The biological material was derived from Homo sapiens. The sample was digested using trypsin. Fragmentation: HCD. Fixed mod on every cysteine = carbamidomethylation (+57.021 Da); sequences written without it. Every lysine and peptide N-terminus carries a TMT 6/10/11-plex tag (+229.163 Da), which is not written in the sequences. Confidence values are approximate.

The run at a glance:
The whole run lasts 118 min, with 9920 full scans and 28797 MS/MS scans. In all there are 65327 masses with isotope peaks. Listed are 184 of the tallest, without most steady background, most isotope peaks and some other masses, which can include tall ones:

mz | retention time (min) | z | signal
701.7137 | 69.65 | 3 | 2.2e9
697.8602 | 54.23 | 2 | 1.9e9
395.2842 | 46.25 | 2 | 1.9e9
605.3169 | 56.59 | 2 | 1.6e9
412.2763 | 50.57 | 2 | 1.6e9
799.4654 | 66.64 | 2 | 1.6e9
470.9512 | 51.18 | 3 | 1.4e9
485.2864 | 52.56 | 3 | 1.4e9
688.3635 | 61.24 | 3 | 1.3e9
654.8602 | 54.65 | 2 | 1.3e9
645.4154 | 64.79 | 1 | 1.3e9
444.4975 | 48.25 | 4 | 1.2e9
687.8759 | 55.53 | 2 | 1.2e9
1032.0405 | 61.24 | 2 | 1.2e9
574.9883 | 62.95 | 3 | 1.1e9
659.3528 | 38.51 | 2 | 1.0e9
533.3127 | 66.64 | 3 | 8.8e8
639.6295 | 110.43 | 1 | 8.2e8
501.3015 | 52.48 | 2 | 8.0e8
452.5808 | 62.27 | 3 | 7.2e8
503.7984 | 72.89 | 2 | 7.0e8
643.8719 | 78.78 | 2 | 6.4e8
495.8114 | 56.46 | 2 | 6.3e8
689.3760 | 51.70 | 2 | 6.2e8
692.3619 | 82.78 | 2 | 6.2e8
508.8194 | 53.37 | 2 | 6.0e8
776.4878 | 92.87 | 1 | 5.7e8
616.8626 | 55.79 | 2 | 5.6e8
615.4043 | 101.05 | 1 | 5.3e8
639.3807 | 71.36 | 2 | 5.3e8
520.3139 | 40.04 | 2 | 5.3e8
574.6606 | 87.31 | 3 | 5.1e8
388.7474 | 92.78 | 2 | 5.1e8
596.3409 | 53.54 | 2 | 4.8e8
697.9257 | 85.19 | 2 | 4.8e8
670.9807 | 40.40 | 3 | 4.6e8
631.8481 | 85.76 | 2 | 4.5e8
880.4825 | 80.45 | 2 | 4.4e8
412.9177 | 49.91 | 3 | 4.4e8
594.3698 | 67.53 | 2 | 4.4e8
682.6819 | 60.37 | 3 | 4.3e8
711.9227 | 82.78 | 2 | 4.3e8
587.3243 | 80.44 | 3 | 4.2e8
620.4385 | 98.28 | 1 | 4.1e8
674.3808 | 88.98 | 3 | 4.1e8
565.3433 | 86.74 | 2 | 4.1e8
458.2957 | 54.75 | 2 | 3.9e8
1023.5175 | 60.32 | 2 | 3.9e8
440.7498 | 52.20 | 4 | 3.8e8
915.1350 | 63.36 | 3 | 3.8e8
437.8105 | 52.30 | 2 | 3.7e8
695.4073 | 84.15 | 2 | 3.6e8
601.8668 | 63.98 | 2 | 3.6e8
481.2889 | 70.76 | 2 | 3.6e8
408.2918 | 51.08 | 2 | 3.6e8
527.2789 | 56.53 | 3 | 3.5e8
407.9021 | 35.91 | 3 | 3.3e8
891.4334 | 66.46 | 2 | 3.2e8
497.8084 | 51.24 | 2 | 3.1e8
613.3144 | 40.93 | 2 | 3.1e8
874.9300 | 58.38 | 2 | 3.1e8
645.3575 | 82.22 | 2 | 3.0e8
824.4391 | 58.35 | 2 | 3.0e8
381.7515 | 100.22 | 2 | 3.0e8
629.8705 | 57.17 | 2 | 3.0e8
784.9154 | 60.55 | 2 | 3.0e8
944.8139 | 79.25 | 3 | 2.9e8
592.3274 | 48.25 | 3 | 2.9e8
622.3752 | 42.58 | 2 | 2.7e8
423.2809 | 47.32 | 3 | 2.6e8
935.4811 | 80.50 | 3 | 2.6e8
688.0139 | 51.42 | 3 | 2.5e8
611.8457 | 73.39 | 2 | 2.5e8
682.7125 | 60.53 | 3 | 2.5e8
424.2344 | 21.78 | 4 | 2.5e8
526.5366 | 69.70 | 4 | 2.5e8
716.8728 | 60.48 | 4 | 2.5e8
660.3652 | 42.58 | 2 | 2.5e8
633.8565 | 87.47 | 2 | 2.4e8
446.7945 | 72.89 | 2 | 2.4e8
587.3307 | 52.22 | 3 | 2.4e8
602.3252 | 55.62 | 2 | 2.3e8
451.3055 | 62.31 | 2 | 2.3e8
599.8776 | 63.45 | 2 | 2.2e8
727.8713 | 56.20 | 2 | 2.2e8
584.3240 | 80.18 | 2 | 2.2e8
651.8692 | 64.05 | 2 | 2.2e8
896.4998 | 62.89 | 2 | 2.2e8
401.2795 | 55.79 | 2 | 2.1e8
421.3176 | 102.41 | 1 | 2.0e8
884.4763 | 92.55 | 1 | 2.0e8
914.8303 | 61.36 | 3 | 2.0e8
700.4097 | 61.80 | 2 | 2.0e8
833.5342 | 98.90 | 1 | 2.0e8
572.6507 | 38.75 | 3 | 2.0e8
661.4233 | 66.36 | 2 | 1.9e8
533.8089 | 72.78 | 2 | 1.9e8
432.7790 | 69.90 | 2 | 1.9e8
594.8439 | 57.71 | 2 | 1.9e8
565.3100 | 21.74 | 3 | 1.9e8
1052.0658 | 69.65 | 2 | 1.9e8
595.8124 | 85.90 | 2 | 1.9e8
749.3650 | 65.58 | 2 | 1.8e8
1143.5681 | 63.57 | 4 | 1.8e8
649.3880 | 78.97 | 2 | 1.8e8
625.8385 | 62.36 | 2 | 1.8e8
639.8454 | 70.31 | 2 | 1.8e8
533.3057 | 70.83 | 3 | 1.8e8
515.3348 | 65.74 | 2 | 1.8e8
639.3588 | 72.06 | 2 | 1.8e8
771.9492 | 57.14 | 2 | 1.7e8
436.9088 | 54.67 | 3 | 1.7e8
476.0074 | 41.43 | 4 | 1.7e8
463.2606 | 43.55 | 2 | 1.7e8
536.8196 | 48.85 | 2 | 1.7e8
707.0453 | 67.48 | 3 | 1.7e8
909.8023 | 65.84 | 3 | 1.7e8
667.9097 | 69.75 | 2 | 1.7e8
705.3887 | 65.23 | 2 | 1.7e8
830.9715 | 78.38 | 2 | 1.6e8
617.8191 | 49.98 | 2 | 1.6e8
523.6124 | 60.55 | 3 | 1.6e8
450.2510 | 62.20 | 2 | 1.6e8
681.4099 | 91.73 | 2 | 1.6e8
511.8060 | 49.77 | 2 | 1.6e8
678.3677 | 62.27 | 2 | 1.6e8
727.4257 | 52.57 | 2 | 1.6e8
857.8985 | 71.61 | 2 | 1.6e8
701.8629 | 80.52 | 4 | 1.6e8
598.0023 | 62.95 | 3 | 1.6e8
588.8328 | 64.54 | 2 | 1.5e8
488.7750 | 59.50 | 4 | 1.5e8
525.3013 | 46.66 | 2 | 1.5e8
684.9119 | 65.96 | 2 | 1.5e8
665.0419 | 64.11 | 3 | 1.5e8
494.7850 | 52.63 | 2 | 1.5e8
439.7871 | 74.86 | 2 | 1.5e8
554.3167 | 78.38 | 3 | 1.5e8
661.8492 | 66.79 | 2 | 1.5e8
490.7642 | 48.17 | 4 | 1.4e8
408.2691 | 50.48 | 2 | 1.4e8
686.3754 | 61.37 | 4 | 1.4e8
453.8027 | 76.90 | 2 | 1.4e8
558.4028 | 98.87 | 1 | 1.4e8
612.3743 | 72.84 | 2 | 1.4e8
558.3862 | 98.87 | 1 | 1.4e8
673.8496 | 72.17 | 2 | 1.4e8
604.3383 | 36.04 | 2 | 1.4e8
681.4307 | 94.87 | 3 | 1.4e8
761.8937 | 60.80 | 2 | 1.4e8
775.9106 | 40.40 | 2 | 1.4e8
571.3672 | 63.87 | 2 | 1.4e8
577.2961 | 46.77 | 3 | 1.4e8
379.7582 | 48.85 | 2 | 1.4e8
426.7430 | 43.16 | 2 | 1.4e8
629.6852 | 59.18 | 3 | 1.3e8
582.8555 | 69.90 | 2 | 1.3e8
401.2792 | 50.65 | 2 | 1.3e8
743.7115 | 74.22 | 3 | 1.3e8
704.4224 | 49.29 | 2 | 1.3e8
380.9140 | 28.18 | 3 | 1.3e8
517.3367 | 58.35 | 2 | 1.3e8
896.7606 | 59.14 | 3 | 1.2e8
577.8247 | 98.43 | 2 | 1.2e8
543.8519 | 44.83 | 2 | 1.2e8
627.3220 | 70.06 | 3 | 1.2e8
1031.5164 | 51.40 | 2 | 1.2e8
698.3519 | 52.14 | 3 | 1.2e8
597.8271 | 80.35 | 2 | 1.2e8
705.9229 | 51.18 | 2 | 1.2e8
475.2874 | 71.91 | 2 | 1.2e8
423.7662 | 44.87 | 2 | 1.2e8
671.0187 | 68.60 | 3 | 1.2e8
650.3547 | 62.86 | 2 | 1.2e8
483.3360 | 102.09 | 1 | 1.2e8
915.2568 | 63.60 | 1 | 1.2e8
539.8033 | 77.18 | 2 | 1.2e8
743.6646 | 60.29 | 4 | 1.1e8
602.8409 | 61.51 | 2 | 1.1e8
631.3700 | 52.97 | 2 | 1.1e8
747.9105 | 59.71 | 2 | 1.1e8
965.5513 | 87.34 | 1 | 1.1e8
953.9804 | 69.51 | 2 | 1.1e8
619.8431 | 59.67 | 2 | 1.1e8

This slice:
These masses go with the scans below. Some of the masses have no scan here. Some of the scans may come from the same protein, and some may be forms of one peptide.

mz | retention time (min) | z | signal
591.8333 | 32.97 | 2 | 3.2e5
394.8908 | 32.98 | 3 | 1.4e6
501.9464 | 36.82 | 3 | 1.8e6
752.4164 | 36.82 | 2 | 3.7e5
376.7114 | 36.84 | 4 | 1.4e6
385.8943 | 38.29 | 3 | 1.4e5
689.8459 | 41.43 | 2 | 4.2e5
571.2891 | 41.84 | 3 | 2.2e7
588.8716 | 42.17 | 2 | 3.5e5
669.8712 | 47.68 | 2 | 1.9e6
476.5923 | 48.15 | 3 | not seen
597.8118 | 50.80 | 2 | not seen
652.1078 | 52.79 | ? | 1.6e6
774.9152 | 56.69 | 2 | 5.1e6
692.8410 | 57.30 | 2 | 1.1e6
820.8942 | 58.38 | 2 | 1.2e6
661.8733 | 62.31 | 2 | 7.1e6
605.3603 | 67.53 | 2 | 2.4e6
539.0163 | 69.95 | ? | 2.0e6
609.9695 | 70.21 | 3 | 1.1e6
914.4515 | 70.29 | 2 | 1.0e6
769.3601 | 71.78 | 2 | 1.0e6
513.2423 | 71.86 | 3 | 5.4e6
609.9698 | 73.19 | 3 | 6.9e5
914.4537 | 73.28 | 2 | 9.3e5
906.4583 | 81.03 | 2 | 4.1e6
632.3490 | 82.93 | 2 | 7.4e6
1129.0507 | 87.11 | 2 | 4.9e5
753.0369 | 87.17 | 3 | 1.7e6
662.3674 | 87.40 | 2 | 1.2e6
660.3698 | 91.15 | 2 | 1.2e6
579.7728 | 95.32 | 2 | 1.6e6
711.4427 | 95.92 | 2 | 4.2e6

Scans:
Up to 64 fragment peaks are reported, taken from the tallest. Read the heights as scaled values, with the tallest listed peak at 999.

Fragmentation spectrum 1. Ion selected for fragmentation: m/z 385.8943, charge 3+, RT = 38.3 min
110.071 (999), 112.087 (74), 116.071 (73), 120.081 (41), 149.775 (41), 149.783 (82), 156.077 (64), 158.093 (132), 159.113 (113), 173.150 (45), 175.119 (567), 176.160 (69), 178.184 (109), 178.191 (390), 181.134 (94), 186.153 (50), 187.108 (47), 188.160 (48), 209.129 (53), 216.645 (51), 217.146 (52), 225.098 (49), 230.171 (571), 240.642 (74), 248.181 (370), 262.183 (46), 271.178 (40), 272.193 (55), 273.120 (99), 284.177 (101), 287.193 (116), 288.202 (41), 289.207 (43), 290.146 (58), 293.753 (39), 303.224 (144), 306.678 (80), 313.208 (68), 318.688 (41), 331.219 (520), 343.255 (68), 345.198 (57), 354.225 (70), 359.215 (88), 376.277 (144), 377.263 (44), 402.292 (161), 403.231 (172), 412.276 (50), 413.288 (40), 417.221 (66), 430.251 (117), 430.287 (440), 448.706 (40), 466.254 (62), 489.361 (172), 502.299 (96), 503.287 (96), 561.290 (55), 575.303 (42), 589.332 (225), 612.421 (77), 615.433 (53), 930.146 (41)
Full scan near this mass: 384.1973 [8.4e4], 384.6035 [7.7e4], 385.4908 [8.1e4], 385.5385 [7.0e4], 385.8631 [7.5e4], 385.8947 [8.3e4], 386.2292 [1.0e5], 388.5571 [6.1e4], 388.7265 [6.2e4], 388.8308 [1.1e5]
Rank 1: TVHSVIDR
P(correct): 0.99
Ion assignments: 110.071 is imm(H), 112.087 is imm(R-NH3), 158.093 is y1-NH3, 159.113 is int(SV-CO), 175.119 is y1, 187.108 is int(SV), 225.098 is int(HS), 230.171 is whole tag, 273.120 is y2-NH3, 284.177 is b3++, 290.146 is y2, 303.224 is a1, 318.688 is b4-H2O++, 331.219 is b1, 402.292 is a2, 403.231 is y3, 412.276 is b2-H2O, 430.287 is b2, 502.299 is y4, 589.332 is y5

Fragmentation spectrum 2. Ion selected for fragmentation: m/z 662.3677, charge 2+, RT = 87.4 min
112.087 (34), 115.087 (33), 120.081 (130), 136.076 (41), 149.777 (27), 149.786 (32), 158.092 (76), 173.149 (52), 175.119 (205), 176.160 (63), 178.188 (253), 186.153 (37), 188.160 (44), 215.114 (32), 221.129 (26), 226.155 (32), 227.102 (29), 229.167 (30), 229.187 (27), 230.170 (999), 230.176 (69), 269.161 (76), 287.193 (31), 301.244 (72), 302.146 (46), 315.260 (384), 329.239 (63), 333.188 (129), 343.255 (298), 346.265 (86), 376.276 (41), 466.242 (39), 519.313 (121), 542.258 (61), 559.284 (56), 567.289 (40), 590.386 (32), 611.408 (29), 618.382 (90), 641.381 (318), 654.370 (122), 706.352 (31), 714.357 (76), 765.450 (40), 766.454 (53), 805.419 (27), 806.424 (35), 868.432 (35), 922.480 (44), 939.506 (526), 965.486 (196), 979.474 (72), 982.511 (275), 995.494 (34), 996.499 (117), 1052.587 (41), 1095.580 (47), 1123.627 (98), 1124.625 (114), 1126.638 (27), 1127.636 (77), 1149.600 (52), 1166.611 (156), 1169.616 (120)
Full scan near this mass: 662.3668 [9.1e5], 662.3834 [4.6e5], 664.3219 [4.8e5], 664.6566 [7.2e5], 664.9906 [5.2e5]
Rank 1: VW[Trp->Kynurenin]VFPEGTR
P(correct): 0.90
Ion assignments: 112.087 is imm(R-NH3), 120.081 is imm(F), 158.092 is y1-NH3, 175.119 is y1, 230.170 is whole tag, 301.244 is a1, 329.239 is b1, 333.188 is y3, 519.313 is b2, 542.258 is y5-NH3, 559.284 is y5, 590.386 is a3, 618.382 is b3, 706.352 is y6, 765.450 is b4, 805.419 is y7, 995.494 is y8

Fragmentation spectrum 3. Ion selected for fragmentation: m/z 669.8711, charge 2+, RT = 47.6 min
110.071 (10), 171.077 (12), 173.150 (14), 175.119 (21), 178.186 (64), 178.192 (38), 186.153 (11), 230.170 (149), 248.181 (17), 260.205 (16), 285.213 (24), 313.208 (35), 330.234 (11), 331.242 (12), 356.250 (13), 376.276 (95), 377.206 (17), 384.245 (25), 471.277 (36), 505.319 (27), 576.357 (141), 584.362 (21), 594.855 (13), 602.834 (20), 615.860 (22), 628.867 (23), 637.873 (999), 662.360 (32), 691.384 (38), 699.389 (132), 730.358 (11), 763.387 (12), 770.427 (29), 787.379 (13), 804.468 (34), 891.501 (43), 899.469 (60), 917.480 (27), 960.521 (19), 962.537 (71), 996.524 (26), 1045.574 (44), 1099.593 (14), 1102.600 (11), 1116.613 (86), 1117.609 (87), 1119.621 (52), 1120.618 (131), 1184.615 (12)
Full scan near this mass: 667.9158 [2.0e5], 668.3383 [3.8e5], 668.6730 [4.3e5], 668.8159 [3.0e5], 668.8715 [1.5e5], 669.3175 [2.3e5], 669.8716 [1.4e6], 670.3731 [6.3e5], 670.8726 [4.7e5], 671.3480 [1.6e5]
Rank 1: M[Oxidation]ASLDAEK
P(correct): 0.99
Ion assignments: 230.170 is whole tag, 376.276 is y1, 377.206 is b1, 384.245 is b2-CH4SO, 471.277 is b3-CH4SO, 505.319 is y2, 576.357 is y3, 584.362 is b4-CH4SO, 637.873 is precursor-CH4SO++, 691.384 is y4, 699.389 is b5-CH4SO, 763.387 is b5, 770.427 is b6-CH4SO, 804.468 is y5, 891.501 is y6, 899.469 is b7-CH4SO, 962.537 is y7

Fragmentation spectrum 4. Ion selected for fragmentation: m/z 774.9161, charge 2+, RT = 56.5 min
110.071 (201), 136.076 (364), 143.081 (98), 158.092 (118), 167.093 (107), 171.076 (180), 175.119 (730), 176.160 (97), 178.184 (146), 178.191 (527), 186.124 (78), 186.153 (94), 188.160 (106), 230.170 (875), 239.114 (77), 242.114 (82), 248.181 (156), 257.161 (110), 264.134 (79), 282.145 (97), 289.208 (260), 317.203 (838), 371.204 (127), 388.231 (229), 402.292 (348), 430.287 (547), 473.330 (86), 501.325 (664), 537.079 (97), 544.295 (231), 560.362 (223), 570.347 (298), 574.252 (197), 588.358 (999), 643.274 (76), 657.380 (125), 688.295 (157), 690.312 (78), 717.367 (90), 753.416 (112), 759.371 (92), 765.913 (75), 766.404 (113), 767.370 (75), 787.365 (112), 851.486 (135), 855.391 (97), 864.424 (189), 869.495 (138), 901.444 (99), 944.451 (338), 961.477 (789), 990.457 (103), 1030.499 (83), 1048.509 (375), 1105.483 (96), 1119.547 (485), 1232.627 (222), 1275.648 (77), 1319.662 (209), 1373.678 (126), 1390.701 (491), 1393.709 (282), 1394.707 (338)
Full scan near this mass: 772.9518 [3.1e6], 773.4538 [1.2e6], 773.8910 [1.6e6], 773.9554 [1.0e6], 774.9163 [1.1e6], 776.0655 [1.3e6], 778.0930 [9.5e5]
Rank 1: SIASPPSYENVR
P(correct): 0.99
Ion assignments: 136.076 is imm(Y), 158.092 is y1-NH3, 175.119 is y1, 230.170 is whole tag, 257.161 is y2-NH3, 264.134 is int(SPP-H2O), 282.145 is int(SPP), 289.208 is a1, 317.203 is b1, 371.204 is y3-NH3, 388.231 is y3, 402.292 is a2, 430.287 is b2, 473.330 is a3, 501.325 is b3, 560.362 is a4, 570.347 is b4-H2O, 574.252 is int(PPSYE), 588.358 is b4, 688.295 is int(PPSYEN), 690.312 is int(PSYENV), 765.913 is precursor-H2O++, 766.404 is precursor-NH3++, 767.370 is y6, 851.486 is b7-H2O, 864.424 is y7, 869.495 is b7, 944.451 is y8-NH3, 961.477 is y8, 1030.499 is y9-H2O, 1048.509 is y9, 1119.547 is y10, 1232.627 is y11, 1275.648 is b10

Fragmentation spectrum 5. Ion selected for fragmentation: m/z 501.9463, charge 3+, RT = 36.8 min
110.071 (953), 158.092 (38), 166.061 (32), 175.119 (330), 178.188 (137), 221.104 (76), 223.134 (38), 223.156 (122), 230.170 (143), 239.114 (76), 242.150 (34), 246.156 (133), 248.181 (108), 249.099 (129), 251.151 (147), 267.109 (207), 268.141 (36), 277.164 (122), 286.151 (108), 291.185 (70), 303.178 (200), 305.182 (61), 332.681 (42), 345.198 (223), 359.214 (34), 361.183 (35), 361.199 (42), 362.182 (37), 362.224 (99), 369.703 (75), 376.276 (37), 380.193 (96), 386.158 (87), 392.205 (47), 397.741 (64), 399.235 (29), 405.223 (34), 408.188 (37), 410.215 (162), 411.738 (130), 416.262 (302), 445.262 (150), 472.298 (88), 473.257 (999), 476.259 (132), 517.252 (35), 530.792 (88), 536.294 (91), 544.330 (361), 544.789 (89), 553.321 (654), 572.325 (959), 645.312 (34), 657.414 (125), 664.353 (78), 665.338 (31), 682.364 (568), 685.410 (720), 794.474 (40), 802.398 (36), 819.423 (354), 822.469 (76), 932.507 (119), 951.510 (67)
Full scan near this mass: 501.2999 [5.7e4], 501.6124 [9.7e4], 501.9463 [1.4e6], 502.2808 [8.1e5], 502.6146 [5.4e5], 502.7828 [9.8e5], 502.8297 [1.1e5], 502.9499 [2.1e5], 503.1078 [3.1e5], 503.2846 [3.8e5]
Rank 1: DQVLHEHIQR
P(correct): 0.99
Ion assignments: 110.071 is imm(H), 158.092 is y1-NH3, 175.119 is y1, 223.156 is int(LH-CO), 230.170 is whole tag, 239.114 is int(HE-CO), 242.150 is int(IQ), 249.099 is int(HE-H2O), 251.151 is int(LH), 267.109 is int(HE), 277.164 is y4++, 286.151 is y2-NH3, 303.178 is y2, 332.681 is y5-H2O++, 345.198 is b1, 362.182 is int(LHE-H2O), 380.193 is int(LHE), 399.235 is y3-NH3, 410.215 is y6++, 411.738 is b5++, 416.262 is y3, 445.262 is a2, 473.257 is b2, 476.259 is b6++, 517.252 is int(LHEH), 536.294 is y4-NH3, 544.330 is a3, 544.789 is b7++, 553.321 is y4, 572.325 is b3, 657.414 is a4, 664.353 is y5-H2O, 665.338 is y5-NH3, 682.364 is y5, 685.410 is b4, 794.474 is a5, 802.398 is y6-NH3, 819.423 is y6, 822.469 is b5, 932.507 is y7, 951.510 is b6

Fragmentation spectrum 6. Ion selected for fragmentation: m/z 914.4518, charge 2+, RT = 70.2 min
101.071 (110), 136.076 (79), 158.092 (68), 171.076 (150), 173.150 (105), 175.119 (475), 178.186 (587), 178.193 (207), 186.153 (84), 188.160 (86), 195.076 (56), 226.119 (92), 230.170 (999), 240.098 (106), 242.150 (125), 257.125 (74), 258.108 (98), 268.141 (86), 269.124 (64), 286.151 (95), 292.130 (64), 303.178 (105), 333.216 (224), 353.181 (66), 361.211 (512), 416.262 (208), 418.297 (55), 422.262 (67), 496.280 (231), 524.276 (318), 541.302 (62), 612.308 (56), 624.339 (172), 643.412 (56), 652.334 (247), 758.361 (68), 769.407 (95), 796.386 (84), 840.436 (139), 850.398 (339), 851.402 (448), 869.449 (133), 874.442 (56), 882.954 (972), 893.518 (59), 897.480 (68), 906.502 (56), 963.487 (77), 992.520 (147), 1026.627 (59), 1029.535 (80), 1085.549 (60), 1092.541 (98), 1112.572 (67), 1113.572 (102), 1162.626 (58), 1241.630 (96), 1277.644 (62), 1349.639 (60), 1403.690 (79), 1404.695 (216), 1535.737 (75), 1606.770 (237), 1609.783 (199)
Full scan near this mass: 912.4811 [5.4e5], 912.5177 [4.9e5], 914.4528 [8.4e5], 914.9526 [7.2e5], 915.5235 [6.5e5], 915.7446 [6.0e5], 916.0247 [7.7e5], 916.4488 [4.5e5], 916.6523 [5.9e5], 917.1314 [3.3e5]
Rank 1: MYQM[Oxidation]DIQQELQR
P(correct): 0.99
Ion assignments: 101.071 is imm(Q), 136.076 is imm(Y), 158.092 is y1-NH3, 175.119 is y1, 230.170 is whole tag, 286.151 is y2-NH3, 303.178 is y2, 333.216 is a1, 361.211 is b1, 416.262 is y3, 496.280 is a2, 524.276 is b2, 624.339 is a3, 652.334 is b3, 850.398 is b5-CH4SO, 897.480 is y7-NH3, 963.487 is b6-CH4SO, 1029.535 is y8, 1112.572 is y9-CH4SO, 1403.690 is y11-CH4SO

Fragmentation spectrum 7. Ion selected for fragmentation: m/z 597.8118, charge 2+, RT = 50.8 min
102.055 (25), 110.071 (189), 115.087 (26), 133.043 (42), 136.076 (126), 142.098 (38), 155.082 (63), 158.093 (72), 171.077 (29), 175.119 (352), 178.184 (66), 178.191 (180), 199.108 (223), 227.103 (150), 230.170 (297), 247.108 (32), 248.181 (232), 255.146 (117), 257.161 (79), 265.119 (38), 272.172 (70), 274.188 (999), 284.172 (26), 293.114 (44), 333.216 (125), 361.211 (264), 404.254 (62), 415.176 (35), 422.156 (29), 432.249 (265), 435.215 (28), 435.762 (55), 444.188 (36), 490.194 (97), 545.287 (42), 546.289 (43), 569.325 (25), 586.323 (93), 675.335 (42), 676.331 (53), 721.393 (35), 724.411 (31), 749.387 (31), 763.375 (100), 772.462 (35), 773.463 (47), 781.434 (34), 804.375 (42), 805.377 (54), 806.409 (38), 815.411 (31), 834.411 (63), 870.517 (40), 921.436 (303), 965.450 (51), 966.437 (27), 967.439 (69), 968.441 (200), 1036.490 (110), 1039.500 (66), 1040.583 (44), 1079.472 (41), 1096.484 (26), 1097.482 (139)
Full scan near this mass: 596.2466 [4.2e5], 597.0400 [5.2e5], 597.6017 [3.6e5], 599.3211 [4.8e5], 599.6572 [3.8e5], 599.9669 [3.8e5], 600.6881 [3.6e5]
Rank 1: MAPGYGDVR
P(correct): 0.99
Ion assignments: 136.076 is imm(Y), 155.082 is int(PG), 158.093 is y1-NH3, 175.119 is y1, 230.170 is whole tag, 257.161 is y2-NH3, 274.188 is y2, 333.216 is a1, 361.211 is b1, 404.254 is a2, 432.249 is b2, 490.194 is int(PGYGD), 586.323 is b4, 721.393 is a5, 749.387 is b5, 763.375 is y7, 806.409 is b6, 834.411 is y8, 921.436 is b7

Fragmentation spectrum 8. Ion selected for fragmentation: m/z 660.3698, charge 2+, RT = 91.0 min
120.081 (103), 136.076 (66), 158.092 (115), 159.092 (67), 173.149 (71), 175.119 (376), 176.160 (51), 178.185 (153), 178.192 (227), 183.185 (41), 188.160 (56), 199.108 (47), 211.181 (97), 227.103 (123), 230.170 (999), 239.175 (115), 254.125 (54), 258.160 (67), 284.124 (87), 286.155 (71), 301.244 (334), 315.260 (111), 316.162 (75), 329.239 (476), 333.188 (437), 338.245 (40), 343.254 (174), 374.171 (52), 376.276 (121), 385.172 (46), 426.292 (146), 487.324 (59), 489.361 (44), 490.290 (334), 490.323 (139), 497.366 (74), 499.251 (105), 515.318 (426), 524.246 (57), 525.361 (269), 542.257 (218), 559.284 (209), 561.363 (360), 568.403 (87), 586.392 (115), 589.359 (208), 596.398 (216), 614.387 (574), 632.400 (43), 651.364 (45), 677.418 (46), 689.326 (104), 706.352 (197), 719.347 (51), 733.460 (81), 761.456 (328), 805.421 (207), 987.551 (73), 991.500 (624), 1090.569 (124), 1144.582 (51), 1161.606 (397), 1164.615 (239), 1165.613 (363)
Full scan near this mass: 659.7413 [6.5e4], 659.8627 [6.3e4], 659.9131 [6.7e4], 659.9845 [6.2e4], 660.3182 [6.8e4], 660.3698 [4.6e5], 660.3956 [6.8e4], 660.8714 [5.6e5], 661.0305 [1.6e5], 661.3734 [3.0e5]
Compared with scan 2, this peptide measures about 4.00 Da lighter. The peaks in common include that scan's b1, y1, y3, y5, y6 and y7. Moved by the same mass: that scan's b2 to 515.318, b3 to 614.387, b4 to 761.456, y8 to 991.500.
Rank 1: VWVFPEGTR
P(correct): 0.99
Ion assignments: 120.081 is imm(F), 158.092 is y1-NH3, 159.092 is imm(W), 175.119 is y1, 199.108 is int(PE-CO), 227.103 is int(PE), 230.170 is whole tag, 258.160 is int(WV-CO), 284.124 is int(PEG), 286.155 is int(WV), 301.244 is a1, 316.162 is y3-NH3, 329.239 is b1, 333.188 is y3, 374.171 is int(FPE), 385.172 is int(PEGT), 487.324 is a2, 515.318 is b2, 542.257 is y5-NH3, 559.284 is y5, 586.392 is a3, 614.387 is b3, 651.364 is precursor-H2O++, 689.326 is y6-NH3, 706.352 is y6, 733.460 is a4, 761.456 is b4, 805.421 is y7, 987.551 is b6, 991.500 is y8

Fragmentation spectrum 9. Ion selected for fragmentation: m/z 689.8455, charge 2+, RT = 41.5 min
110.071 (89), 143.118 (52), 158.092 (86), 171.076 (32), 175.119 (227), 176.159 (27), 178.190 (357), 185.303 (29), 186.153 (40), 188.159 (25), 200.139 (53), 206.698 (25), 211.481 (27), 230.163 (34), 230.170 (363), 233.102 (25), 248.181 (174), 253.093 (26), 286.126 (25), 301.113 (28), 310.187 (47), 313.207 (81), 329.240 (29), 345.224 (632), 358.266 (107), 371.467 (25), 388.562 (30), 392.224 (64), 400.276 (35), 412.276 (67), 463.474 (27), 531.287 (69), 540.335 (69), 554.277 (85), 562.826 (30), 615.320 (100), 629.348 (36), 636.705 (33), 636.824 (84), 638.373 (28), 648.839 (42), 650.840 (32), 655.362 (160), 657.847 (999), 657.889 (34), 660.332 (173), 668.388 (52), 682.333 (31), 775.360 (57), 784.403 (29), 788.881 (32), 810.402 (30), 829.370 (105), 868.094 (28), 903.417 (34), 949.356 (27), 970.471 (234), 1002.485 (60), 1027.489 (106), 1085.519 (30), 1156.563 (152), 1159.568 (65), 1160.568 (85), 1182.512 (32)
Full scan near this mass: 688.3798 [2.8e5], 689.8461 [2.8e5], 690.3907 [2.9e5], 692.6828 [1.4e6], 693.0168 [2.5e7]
Rank 1: M[Oxidation]VQDEADGIR
P(correct): 0.99
Ion assignments: 158.092 is y1-NH3, 175.119 is y1, 230.170 is whole tag, 345.224 is y3, 412.276 is b2-CH4SO, 531.287 is y5, 540.335 is b3-CH4SO, 655.362 is b4-CH4SO, 657.847 is precursor-CH4SO++, 660.332 is y6, 775.360 is y7, 784.403 is b5-CH4SO, 903.417 is y8, 970.471 is b7-CH4SO, 1002.485 is y9, 1027.489 is b8-CH4SO

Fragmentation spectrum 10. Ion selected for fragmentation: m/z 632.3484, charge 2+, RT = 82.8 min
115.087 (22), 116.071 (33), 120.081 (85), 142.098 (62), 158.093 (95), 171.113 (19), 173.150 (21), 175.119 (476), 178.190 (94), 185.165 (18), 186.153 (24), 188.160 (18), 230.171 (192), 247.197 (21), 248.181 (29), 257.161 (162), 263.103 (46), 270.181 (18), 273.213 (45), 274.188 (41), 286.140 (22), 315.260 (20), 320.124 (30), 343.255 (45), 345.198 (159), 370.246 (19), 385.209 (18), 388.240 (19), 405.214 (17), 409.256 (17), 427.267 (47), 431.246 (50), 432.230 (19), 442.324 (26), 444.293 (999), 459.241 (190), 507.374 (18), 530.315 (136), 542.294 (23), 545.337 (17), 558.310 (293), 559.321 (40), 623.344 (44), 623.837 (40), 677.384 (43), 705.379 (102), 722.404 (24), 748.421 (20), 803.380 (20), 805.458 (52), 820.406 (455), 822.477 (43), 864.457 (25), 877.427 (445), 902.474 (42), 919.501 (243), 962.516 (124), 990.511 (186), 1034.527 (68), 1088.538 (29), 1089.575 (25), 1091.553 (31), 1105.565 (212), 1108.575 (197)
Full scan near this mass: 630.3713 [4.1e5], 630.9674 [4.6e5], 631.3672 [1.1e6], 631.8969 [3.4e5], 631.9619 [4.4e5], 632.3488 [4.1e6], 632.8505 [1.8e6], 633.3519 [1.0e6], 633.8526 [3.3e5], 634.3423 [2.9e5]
Rank 1: DNVFDGLVR
P(correct): 0.99
Ion assignments: 120.081 is imm(F), 158.093 is y1-NH3, 171.113 is int(GL), 175.119 is y1, 230.171 is whole tag, 257.161 is y2-NH3, 263.103 is int(FD), 270.181 is int(GLV), 274.188 is y2, 286.140 is int(DGL), 320.124 is int(FDG), 345.198 is b1, 370.246 is y3-NH3, 385.209 is int(DGLV), 427.267 is y4-NH3, 431.246 is a2, 444.293 is y4, 459.241 is b2, 530.315 is a3, 542.294 is y5-NH3, 558.310 is b3, 559.321 is y5, 623.344 is precursor-H2O++, 623.837 is precursor-NH3++, 677.384 is a4, 705.379 is b4, 803.380 is b5-NH3, 805.458 is y7, 820.406 is b5, 877.427 is b6, 902.474 is y8-NH3, 919.501 is y8, 962.516 is a7, 990.511 is b7, 1089.575 is b8

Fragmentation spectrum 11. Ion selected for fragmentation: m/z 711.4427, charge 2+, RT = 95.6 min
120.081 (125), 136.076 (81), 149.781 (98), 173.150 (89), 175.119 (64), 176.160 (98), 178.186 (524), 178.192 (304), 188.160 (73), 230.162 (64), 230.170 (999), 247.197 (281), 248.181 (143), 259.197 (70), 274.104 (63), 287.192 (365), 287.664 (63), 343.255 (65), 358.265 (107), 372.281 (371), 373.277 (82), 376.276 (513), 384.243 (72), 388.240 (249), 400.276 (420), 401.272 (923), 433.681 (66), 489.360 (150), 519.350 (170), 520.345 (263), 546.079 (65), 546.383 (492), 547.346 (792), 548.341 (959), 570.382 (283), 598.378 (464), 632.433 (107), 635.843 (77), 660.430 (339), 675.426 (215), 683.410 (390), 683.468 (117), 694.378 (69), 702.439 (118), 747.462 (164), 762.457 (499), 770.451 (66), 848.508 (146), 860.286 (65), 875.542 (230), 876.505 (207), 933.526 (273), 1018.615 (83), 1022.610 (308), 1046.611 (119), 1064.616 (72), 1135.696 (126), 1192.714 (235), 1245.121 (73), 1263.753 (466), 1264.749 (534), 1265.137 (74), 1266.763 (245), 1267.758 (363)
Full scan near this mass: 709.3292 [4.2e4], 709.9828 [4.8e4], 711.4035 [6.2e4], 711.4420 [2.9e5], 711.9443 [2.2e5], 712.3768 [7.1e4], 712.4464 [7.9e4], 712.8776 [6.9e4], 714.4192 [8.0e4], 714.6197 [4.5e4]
Rank 1: GLFLSEGLK
P(correct): 0.99
Ion assignments: 120.081 is imm(F), 230.170 is whole tag, 259.197 is a1, 274.104 is int(SEG), 287.192 is b1, 358.265 is y1-H2O, 372.281 is a2, 376.276 is y1, 400.276 is b2, 489.360 is y2, 519.350 is a3, 546.383 is y3, 547.346 is b3, 632.433 is a4, 660.430 is b4, 675.426 is y4, 702.439 is precursor-H2O++, 747.462 is b5, 762.457 is y5, 848.508 is a6, 875.542 is y6, 876.505 is b6, 933.526 is b7, 1018.615 is a8, 1022.610 is y7, 1046.611 is b8, 1135.696 is y8

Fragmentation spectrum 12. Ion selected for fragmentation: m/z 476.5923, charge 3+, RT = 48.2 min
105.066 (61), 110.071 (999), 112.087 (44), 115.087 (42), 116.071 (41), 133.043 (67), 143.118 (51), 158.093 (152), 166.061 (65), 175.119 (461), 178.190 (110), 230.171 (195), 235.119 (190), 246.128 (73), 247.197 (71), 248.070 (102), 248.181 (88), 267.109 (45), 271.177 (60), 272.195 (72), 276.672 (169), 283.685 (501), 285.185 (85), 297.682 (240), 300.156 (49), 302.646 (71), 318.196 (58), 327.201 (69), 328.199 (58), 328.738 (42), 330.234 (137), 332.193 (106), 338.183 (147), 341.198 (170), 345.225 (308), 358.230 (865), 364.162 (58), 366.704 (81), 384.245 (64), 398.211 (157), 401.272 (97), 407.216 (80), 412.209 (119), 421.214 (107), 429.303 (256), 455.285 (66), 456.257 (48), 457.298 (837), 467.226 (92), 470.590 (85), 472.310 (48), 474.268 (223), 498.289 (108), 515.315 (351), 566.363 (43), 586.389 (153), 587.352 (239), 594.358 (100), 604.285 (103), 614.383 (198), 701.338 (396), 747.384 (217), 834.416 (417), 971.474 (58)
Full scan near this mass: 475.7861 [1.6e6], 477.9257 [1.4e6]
Rank 1: QVHSCLEGLR
P(correct): 0.99
Ion assignments: 110.071 is imm(H), 112.087 is imm(R-NH3), 133.043 is imm(C(cam)), 158.093 is y1-NH3, 175.119 is y1, 230.171 is whole tag, 248.070 is int(SC), 271.177 is y2-NH3, 297.682 is b3++, 300.156 is int(LEG), 328.199 is y3-NH3, 330.234 is a1, 332.193 is b4-H2O++, 341.198 is b4++, 345.225 is y3, 358.230 is b1, 412.209 is b5-H2O++, 421.214 is b5++, 429.303 is a2, 456.257 is y4-H2O, 457.298 is b2, 470.590 is precursor-H2O+++, 474.268 is y4, 566.363 is a3, 587.352 is y5, 594.358 is b3, 747.384 is y6, 834.416 is y7, 971.474 is y8

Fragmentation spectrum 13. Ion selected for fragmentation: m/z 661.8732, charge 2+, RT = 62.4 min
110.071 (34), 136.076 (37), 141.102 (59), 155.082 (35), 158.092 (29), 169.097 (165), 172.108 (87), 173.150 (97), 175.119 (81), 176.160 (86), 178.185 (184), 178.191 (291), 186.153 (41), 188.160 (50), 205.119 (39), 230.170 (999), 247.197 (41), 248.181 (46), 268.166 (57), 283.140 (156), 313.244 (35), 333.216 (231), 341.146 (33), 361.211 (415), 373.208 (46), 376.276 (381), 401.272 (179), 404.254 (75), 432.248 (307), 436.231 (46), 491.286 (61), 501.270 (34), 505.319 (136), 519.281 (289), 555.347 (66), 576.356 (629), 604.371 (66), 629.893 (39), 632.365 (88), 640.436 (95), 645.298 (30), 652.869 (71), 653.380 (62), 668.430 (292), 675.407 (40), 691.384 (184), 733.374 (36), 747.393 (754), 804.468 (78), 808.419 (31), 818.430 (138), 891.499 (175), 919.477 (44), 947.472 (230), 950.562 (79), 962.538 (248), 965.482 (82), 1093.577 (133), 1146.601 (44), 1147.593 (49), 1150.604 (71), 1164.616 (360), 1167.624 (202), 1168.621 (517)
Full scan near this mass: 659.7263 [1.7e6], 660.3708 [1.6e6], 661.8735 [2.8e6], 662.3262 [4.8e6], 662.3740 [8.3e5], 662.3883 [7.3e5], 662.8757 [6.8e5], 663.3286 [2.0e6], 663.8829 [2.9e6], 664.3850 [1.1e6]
Relative to scan 3, the neutral mass is about 16.00 Da lighter. Recurring here: scan 3's y1, y2, y3, y4, y5, y6 and y7. Shifted by that mass: that scan's b1 to 361.211, b5 to 747.393.
Rank 1: MASLDAEK
P(correct): 0.99
Ion assignments: 230.170 is whole tag, 333.216 is a1, 361.211 is b1, 376.276 is y1, 404.254 is a2, 432.248 is b2, 491.286 is a3, 501.270 is b3-H2O, 505.319 is y2, 519.281 is b3, 576.356 is y3, 604.371 is a4, 632.365 is b4, 652.869 is precursor-H2O++, 691.384 is y4, 747.393 is b5, 804.468 is y5, 818.430 is b6, 891.499 is y6, 919.477 is a7, 947.472 is b7, 962.538 is y7

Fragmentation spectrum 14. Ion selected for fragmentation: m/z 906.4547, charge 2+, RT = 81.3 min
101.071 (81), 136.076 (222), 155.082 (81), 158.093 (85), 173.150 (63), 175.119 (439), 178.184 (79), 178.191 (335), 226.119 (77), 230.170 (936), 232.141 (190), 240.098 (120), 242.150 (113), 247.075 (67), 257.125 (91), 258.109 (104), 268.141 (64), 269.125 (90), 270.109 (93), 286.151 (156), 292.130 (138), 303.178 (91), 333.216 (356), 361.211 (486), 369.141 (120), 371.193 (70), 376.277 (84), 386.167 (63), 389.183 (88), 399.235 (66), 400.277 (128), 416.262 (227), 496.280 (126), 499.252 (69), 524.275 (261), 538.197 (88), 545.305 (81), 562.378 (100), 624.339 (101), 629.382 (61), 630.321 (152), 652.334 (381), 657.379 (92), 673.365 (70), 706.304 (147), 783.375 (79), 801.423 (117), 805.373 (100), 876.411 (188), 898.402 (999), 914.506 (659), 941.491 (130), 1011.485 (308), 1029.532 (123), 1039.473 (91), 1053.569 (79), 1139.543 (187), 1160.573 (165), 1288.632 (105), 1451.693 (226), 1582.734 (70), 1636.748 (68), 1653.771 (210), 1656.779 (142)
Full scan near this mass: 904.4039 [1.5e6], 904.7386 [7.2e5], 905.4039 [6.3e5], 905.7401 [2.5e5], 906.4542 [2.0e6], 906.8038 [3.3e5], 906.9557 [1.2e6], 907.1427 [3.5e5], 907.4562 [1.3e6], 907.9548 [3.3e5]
Relative to scan 6, the neutral mass is about 15.99 Da lighter. Recurring here: that scan's b1, b2, b3, y1, y2, y3 and y8.
Rank 1: MYQMDIQQELQR
P(correct): 0.99
Ion assignments: 101.071 is imm(Q), 136.076 is imm(Y), 158.093 is y1-NH3, 175.119 is y1, 230.170 is whole tag, 240.098 is int(QE-H2O), 242.150 is int(IQ), 247.075 is int(MD), 257.125 is int(QQ), 258.109 is int(QE), 286.151 is y2-NH3, 292.130 is int(YQ), 303.178 is y2, 333.216 is a1, 361.211 is b1, 371.193 is int(QEL), 386.167 is int(QQE), 399.235 is y3-NH3, 416.262 is y3, 496.280 is a2, 499.252 is int(IQQE), 524.275 is b2, 538.197 is int(YQMD), 545.305 is y4, 624.339 is a3, 652.334 is b3, 673.365 is y5, 783.375 is b4, 801.423 is y6, 898.402 is b5, 914.506 is y7, 1011.485 is b6, 1029.532 is y8, 1139.543 is b7, 1160.573 is y9, 1288.632 is y10, 1451.693 is y11
Likely interfering peptide: DGSCGVAYVVQEPGDYEVSVK/3 at m/z 906.12, with 376.277 is y1, 562.378 is y3, 706.304 is b5, 805.373 is b6, 876.411 is b7, 1039.473 is b8

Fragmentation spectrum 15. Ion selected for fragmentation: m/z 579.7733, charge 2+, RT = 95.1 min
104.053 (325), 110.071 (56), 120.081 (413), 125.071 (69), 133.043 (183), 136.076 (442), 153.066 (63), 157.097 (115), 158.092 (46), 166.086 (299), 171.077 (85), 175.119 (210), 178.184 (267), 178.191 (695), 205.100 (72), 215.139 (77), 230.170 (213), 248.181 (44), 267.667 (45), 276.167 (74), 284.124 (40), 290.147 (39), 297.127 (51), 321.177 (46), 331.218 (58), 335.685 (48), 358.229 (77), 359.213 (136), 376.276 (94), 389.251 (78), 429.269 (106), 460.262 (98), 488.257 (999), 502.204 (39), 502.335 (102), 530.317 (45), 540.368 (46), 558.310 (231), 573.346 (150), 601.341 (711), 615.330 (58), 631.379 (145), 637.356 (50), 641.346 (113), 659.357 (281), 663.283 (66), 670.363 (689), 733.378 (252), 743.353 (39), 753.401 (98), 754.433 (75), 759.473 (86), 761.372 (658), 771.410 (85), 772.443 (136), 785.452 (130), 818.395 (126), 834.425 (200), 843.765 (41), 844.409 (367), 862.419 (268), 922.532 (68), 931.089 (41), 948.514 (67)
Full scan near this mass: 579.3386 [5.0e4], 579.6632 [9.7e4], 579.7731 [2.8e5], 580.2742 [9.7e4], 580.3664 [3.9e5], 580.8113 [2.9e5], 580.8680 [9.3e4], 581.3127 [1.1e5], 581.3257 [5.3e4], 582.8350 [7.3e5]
Rank 1: EELCTMF
P(correct): 0.98
Ion assignments: 104.053 is imm(M), 120.081 is imm(F), 133.043 is imm(C(cam)), 166.086 is y1, 230.170 is whole tag, 297.127 is y2, 331.218 is a1, 359.213 is b1, 460.262 is a2, 488.257 is b2, 573.346 is a3, 601.341 is b3, 733.378 is a4, 761.372 is b4, 834.425 is a5, 844.409 is b5-H2O, 862.419 is b5

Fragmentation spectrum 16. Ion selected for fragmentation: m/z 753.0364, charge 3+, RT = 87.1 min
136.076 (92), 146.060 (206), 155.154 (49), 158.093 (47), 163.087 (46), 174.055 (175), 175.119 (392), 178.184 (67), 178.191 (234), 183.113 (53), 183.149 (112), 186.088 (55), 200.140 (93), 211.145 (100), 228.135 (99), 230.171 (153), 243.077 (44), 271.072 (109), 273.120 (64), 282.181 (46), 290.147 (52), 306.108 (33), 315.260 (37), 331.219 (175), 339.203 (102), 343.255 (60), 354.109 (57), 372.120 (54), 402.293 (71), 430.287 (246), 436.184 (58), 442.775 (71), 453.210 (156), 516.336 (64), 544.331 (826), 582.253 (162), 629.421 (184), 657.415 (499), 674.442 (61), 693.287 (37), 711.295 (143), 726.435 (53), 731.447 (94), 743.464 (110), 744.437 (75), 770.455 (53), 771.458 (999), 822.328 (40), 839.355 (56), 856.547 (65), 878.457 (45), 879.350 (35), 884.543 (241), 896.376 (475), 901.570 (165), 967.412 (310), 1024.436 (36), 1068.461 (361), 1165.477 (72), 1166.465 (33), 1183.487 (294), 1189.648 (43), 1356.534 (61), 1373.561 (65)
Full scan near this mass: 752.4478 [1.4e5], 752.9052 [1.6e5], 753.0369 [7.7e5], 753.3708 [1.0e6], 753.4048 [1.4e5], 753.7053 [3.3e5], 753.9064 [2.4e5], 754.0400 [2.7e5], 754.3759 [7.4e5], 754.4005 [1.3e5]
Rank 1: TVNLNLW[Trp->Kynurenin]DTAGQEEYDR
P(correct): 0.90
Ion assignments: 136.076 is imm(Y), 158.093 is y1-NH3, 175.119 is y1, 186.088 is int(GQ), 200.140 is int(NL-CO), 228.135 is int(NL), 230.171 is whole tag, 273.120 is y2-NH3, 290.147 is y2, 306.108 is int(W[Trp->Kynurenin]D), 331.219 is b1, 402.293 is a2, 430.287 is b2, 436.184 is y3-NH3, 453.210 is y3, 516.336 is a3, 544.331 is b3, 582.253 is y4, 629.421 is a4, 657.415 is b4, 693.287 is y5-H2O, 711.295 is y5, 743.464 is a5, 771.458 is b5, 822.328 is y6-NH3, 839.355 is y6, 856.547 is a6, 879.350 is y7-NH3, 884.543 is b6, 896.376 is y7, 967.412 is y8, 1068.461 is y9, 1165.477 is y10-H2O, 1166.465 is y10-NH3, 1183.487 is y10, 1189.648 is b8, 1356.534 is y11-NH3, 1373.561 is y11

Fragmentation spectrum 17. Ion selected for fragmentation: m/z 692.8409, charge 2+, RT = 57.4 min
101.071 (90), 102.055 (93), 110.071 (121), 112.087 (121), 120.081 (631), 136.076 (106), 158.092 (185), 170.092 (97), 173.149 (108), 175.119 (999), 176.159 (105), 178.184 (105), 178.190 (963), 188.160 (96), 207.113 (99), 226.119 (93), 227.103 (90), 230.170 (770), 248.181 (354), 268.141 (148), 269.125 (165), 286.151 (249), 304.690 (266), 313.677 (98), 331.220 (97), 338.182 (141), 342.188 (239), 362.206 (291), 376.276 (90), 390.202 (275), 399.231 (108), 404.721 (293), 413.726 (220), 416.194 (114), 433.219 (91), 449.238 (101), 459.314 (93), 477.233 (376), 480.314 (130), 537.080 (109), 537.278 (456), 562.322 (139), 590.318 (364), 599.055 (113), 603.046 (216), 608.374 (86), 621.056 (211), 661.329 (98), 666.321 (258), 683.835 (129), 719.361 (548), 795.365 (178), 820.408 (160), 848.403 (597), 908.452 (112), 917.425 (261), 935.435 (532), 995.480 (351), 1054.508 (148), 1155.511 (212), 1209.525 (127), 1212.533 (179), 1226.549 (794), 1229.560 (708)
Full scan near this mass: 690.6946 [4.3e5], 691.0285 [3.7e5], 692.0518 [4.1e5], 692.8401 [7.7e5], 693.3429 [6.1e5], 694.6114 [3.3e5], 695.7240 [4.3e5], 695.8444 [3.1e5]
Rank 1: CSIEESFQR
P(correct): 0.99
Ion assignments: 101.071 is imm(Q), 102.055 is imm(E), 112.087 is imm(R-NH3), 120.081 is imm(F), 158.092 is y1-NH3, 175.119 is y1, 230.170 is whole tag, 286.151 is y2-NH3, 362.206 is a1, 390.202 is b1, 433.219 is y3-NH3, 449.238 is a2, 477.233 is b2, 537.278 is y4, 562.322 is a3, 590.318 is b3, 666.321 is y5, 683.835 is precursor-H2O++, 719.361 is b4, 795.365 is y6, 820.408 is a5, 848.403 is b5, 908.452 is y7, 917.425 is b6-H2O, 935.435 is b6, 995.480 is y8

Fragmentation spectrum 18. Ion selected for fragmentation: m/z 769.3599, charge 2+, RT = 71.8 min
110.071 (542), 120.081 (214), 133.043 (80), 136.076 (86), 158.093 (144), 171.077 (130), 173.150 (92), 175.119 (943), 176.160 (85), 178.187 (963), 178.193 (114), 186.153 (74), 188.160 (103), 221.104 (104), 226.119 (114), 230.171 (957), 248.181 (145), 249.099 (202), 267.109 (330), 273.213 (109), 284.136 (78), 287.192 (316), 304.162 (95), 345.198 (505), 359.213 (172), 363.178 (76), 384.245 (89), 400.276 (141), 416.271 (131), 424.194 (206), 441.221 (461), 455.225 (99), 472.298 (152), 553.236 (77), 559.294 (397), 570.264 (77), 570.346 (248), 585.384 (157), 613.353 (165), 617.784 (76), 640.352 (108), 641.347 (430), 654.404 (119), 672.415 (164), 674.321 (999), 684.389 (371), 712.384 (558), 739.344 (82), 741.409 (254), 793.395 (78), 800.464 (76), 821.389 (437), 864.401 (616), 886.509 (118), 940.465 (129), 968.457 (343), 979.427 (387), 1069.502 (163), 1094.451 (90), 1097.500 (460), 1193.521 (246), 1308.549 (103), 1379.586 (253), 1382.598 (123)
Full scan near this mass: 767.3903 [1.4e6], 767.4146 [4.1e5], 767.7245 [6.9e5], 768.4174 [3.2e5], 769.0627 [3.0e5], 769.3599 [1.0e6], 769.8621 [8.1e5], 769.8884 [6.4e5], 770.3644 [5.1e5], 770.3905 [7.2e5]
Rank 1: DVDDFFEHER
P(correct): 0.99
Ion assignments: 110.071 is imm(H), 120.081 is imm(F), 158.093 is y1-NH3, 175.119 is y1, 230.171 is whole tag, 249.099 is int(EH-H2O), 267.109 is int(EH), 304.162 is y2, 345.198 is b1, 416.271 is a2, 424.194 is y3-NH3, 441.221 is y3, 553.236 is y4-NH3, 559.294 is b3, 570.264 is y4, 617.784 is b8++, 674.321 is b4, 793.395 is a5, 821.389 is b5, 864.401 is y6, 940.465 is a6, 968.457 is b6, 979.427 is y7, 1069.502 is a7, 1094.451 is y8, 1097.500 is b7, 1193.521 is y9

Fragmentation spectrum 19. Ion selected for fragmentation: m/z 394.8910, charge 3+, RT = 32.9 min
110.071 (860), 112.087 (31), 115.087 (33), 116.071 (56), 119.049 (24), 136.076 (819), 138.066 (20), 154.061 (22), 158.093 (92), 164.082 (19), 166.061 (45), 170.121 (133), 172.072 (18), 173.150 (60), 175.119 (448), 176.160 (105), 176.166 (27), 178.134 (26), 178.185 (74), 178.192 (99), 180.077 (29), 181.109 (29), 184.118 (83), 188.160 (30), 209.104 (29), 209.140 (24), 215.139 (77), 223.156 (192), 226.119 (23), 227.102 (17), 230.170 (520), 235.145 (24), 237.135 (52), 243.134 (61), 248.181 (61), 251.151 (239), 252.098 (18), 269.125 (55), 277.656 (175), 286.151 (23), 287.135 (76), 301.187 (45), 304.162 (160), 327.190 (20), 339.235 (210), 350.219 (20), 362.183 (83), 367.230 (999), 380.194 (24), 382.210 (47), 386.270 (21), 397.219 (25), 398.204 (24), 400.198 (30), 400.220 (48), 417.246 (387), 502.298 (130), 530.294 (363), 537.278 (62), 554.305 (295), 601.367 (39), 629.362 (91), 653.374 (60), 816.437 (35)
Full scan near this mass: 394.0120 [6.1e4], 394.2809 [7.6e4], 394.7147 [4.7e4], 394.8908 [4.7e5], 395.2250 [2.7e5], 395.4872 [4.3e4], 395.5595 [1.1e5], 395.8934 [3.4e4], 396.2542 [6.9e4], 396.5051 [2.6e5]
Rank 1: HYVHLER
P(correct): 0.99
Ion assignments: 110.071 is imm(H), 112.087 is imm(R-NH3), 136.076 is imm(Y), 158.093 is y1-NH3, 175.119 is y1, 184.118 is b1++, 209.140 is int(VH-CO), 215.139 is int(LE-CO), 223.156 is int(HL-CO), 230.170 is whole tag, 237.135 is int(VH), 243.134 is int(LE), 251.151 is int(HL), 277.656 is y4++, 286.151 is y2-H2O, 287.135 is y2-NH3, 304.162 is y2, 327.190 is y5++, 339.235 is a1, 350.219 is int(VHL), 362.183 is int(HLE-H2O), 367.230 is b1, 380.194 is int(HLE), 400.198 is int(YVH), 400.220 is y3-NH3, 417.246 is y3, 502.298 is a2, 530.294 is b2, 537.278 is y4-NH3, 554.305 is y4, 601.367 is a3, 629.362 is b3, 653.374 is y5, 816.437 is y6

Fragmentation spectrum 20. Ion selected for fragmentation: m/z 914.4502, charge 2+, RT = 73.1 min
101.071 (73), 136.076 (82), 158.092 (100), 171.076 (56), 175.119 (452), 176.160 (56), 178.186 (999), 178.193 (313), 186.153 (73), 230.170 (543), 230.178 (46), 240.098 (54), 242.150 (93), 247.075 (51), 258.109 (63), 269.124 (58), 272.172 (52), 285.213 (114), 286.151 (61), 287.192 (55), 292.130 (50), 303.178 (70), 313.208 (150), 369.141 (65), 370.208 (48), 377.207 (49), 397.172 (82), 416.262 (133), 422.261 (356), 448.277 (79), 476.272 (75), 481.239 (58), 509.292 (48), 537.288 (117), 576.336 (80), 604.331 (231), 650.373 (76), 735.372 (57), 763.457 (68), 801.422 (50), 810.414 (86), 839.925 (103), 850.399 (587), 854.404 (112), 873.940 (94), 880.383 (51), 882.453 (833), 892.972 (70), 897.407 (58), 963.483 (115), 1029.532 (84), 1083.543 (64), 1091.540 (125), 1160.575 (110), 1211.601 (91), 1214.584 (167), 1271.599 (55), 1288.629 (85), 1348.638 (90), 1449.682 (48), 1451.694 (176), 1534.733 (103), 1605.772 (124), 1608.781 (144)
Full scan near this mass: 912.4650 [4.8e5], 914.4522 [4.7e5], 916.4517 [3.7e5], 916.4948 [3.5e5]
Same precursor as scan 6, but 3 min later. A modification may sit on another residue here, which would move the fragments between the two sites. Recurring here: that scan's y1, y2, y3 and y8.
Rank 1: M[Oxidation]YQMDIQQELQR
P(correct): 0.99
Ion assignments: 101.071 is imm(Q), 136.076 is imm(Y), 158.092 is y1-NH3, 175.119 is y1, 230.170 is whole tag, 286.151 is y2-NH3, 303.178 is y2, 377.207 is b1, 416.262 is y3, 476.272 is b2-CH4SO, 604.331 is b3-CH4SO, 735.372 is b4-CH4SO, 801.422 is y6, 850.399 is b5-CH4SO, 882.453 is precursor-CH4SO++, 963.483 is b6-CH4SO, 1029.532 is y8, 1091.540 is b7-CH4SO, 1160.575 is y9, 1271.599 is y10-NH3, 1288.629 is y10, 1348.638 is b9-CH4SO, 1451.694 is y11

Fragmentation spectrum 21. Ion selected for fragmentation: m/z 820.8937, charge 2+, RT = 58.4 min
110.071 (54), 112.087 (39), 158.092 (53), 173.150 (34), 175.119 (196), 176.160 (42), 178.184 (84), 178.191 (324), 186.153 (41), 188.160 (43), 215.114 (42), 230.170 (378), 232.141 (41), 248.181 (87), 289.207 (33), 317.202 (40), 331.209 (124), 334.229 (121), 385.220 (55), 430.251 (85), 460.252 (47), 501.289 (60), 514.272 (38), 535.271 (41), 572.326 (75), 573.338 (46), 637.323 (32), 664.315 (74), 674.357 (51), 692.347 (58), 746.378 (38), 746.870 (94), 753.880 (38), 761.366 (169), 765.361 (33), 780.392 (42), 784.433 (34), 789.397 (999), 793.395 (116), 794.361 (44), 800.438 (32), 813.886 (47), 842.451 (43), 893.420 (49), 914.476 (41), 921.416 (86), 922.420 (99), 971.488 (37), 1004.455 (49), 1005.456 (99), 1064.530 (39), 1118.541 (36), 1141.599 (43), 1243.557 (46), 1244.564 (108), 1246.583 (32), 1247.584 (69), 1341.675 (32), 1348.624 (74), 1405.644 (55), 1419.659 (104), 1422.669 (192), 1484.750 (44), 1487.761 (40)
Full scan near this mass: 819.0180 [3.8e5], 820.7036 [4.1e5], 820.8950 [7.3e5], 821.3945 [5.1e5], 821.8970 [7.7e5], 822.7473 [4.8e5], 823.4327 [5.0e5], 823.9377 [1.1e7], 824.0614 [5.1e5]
Rank 1: SW[Dioxidation]EEQM[Oxidation]IEVGR
P(correct): 0.40
Not ruled out: something unlisted (confidence 0.60)
Ion assignments: 112.087 is imm(R-NH3), 158.092 is y1-NH3, 175.119 is y1, 215.114 is y2-NH3, 230.170 is whole tag, 232.141 is y2, 289.207 is a1, 317.202 is b1, 331.209 is y3, 460.252 is y4, 535.271 is b2, 573.338 is y5, 664.315 is b3, 784.433 is y7-CH4SO, 893.420 is a5, 921.416 is b5, 922.420 is b5 iso1, 1004.455 is b6-CH4SO, 1246.583 is b8-CH4SO

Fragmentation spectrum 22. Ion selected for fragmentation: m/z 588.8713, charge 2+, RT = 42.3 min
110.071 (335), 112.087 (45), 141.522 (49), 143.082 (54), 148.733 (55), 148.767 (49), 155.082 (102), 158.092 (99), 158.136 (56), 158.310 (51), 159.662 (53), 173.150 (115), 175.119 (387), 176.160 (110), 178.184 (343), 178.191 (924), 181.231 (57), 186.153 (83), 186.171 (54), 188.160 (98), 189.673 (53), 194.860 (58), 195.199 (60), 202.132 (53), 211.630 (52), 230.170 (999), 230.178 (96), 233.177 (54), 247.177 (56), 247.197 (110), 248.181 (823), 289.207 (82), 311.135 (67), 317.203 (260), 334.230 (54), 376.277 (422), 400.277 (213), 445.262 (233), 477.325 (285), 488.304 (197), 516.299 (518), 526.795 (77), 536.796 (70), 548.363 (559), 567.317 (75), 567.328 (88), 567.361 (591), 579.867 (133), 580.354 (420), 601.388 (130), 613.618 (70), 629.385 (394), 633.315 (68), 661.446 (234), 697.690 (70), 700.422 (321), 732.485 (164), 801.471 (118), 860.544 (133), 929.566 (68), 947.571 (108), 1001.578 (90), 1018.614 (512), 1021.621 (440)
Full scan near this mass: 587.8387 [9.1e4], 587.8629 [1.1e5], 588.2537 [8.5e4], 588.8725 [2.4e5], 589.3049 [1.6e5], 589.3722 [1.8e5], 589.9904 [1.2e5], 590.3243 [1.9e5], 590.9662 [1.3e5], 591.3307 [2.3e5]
Rank 1: SQAIATK
P(correct): 0.99
Ion assignments: 230.170 is whole tag, 289.207 is a1, 317.203 is b1, 376.277 is y1, 445.262 is b2, 477.325 is y2, 488.304 is a3, 516.299 is b3, 548.363 is y3, 579.867 is precursor-H2O++, 601.388 is a4, 629.385 is b4, 661.446 is y4, 700.422 is b5, 732.485 is y5, 801.471 is b6, 860.544 is y6

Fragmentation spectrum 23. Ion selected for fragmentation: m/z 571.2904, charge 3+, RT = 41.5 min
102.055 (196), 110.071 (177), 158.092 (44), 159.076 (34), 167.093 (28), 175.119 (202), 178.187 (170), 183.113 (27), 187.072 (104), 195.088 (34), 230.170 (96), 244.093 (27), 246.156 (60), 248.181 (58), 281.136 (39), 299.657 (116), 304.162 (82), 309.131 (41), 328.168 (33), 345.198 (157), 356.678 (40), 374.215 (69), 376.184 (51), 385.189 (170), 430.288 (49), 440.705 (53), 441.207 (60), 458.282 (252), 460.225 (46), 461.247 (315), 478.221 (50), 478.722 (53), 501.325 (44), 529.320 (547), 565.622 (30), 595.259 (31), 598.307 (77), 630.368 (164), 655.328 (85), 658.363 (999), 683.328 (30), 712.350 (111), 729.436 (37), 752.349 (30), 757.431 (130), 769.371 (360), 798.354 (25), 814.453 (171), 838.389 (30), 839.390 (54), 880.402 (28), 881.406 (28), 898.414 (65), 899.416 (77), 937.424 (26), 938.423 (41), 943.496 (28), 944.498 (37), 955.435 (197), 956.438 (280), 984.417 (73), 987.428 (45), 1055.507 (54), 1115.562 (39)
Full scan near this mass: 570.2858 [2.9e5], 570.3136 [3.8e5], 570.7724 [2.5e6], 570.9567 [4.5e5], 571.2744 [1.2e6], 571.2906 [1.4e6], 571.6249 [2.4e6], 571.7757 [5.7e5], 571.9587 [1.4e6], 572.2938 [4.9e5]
Rank 1: DLAEVGEGGGHSQAR
P(correct): 0.99
Ion assignments: 102.055 is imm(E), 110.071 is imm(H), 158.092 is y1-NH3, 159.076 is int(GE-CO), 167.093 is int(GH-CO), 175.119 is y1, 187.072 is int(GE), 195.088 is int(GH), 230.170 is whole tag, 244.093 is int(GEG), 246.156 is y2, 299.657 is y5++, 309.131 is int(GGGH), 328.168 is y6++, 345.198 is b1, 356.678 is y7++, 374.215 is y3, 376.184 is y8-H2O++, 385.189 is y8++, 430.288 is a2, 440.705 is y9-H2O++, 458.282 is b2, 461.247 is y4, 478.221 is y10++, 478.722 is y10++ iso1, 501.325 is a3, 529.320 is b3, 598.307 is y5, 630.368 is a4, 655.328 is y6, 658.363 is b4, 712.350 is y7, 729.436 is a5, 752.349 is y8-NH3, 757.431 is b5, 769.371 is y8, 814.453 is b6, 880.402 is y9-H2O, 881.406 is y9-H2O iso1, 898.414 is y9, 937.424 is y10-H2O, 943.496 is b7, 955.435 is y10

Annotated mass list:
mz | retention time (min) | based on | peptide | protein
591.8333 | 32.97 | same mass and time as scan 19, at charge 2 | HYVHLER | AGL
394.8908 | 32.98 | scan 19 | HYVHLER | AGL
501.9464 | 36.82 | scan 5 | DQVLHEHIQR | GAPVD1
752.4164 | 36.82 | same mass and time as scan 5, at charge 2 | DQVLHEHIQR | GAPVD1
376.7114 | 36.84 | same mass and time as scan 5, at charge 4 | DQVLHEHIQR | GAPVD1
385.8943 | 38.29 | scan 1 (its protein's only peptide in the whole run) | TVHSVIDR | GALNT11 (rests on one peptide)
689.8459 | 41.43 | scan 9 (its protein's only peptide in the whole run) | M[Oxidation]VQDEADGIR | SNX33 (rests on one peptide)
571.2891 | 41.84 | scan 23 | DLAEVGEGGGHSQAR | TNKS1BP1
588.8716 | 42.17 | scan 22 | SQAIATK | APOB
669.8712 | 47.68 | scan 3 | M[Oxidation]ASLDAEK | BST2
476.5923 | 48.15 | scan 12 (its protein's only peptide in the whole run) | QVHSCLEGLR | CCDC51 (rests on one peptide)
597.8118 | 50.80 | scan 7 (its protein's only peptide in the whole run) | MAPGYGDVR | TRAPPC13 (rests on one peptide)
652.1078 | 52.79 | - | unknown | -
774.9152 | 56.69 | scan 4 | SIASPPSYENVR | RHOG
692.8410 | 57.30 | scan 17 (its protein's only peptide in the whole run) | CSIEESFQR | HMGCL (rests on one peptide)
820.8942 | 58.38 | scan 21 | SW[Dioxidation]EEQM[Oxidation]IEVGR (only a guess) | TFAM, if the peptide is right
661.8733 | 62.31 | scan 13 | MASLDAEK | BST2
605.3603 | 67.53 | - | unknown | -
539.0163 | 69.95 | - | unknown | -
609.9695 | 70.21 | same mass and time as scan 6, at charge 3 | MYQM[Oxidation]DIQQELQR | APOB
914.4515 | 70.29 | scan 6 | MYQM[Oxidation]DIQQELQR | APOB
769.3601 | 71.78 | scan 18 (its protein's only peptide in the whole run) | DVDDFFEHER | SNX6 (rests on one peptide)
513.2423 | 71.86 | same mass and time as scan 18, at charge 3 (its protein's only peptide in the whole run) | DVDDFFEHER | SNX6 (rests on one peptide)
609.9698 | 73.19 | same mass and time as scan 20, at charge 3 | M[Oxidation]YQMDIQQELQR | APOB
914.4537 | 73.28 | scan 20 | M[Oxidation]YQMDIQQELQR | APOB
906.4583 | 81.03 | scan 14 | MYQMDIQQELQR | APOB
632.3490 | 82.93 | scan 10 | DNVFDGLVR | APOB
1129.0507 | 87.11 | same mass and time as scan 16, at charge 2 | TVNLNLW[Trp->Kynurenin]DTAGQEEYDR | RHOG
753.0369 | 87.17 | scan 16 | TVNLNLW[Trp->Kynurenin]DTAGQEEYDR | RHOG
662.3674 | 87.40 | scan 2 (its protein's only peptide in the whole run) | VW[Trp->Kynurenin]VFPEGTR | AGPAT1 (rests on one peptide)
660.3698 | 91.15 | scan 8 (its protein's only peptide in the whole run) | VWVFPEGTR | AGPAT1 (rests on one peptide)
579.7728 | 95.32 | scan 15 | EELCTMF | APOB
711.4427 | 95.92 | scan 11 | GLFLSEGLK | SERPINA1

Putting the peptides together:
- Scans 4 and 16: 2 peptides of Rho-related GTP-binding protein RhoG (RHOG, P84095). These scans cover residues 50-66 and 83-94 of its 191 residues.
- Scans 6, 10, 14, 15, 20 and 22: 4 peptides of Apolipoprotein B-100 (APOB, P04114). These scans cover residues 2523-2534, 4169-4177, 4214-4220 and 4479-4485 of its 4563 residues.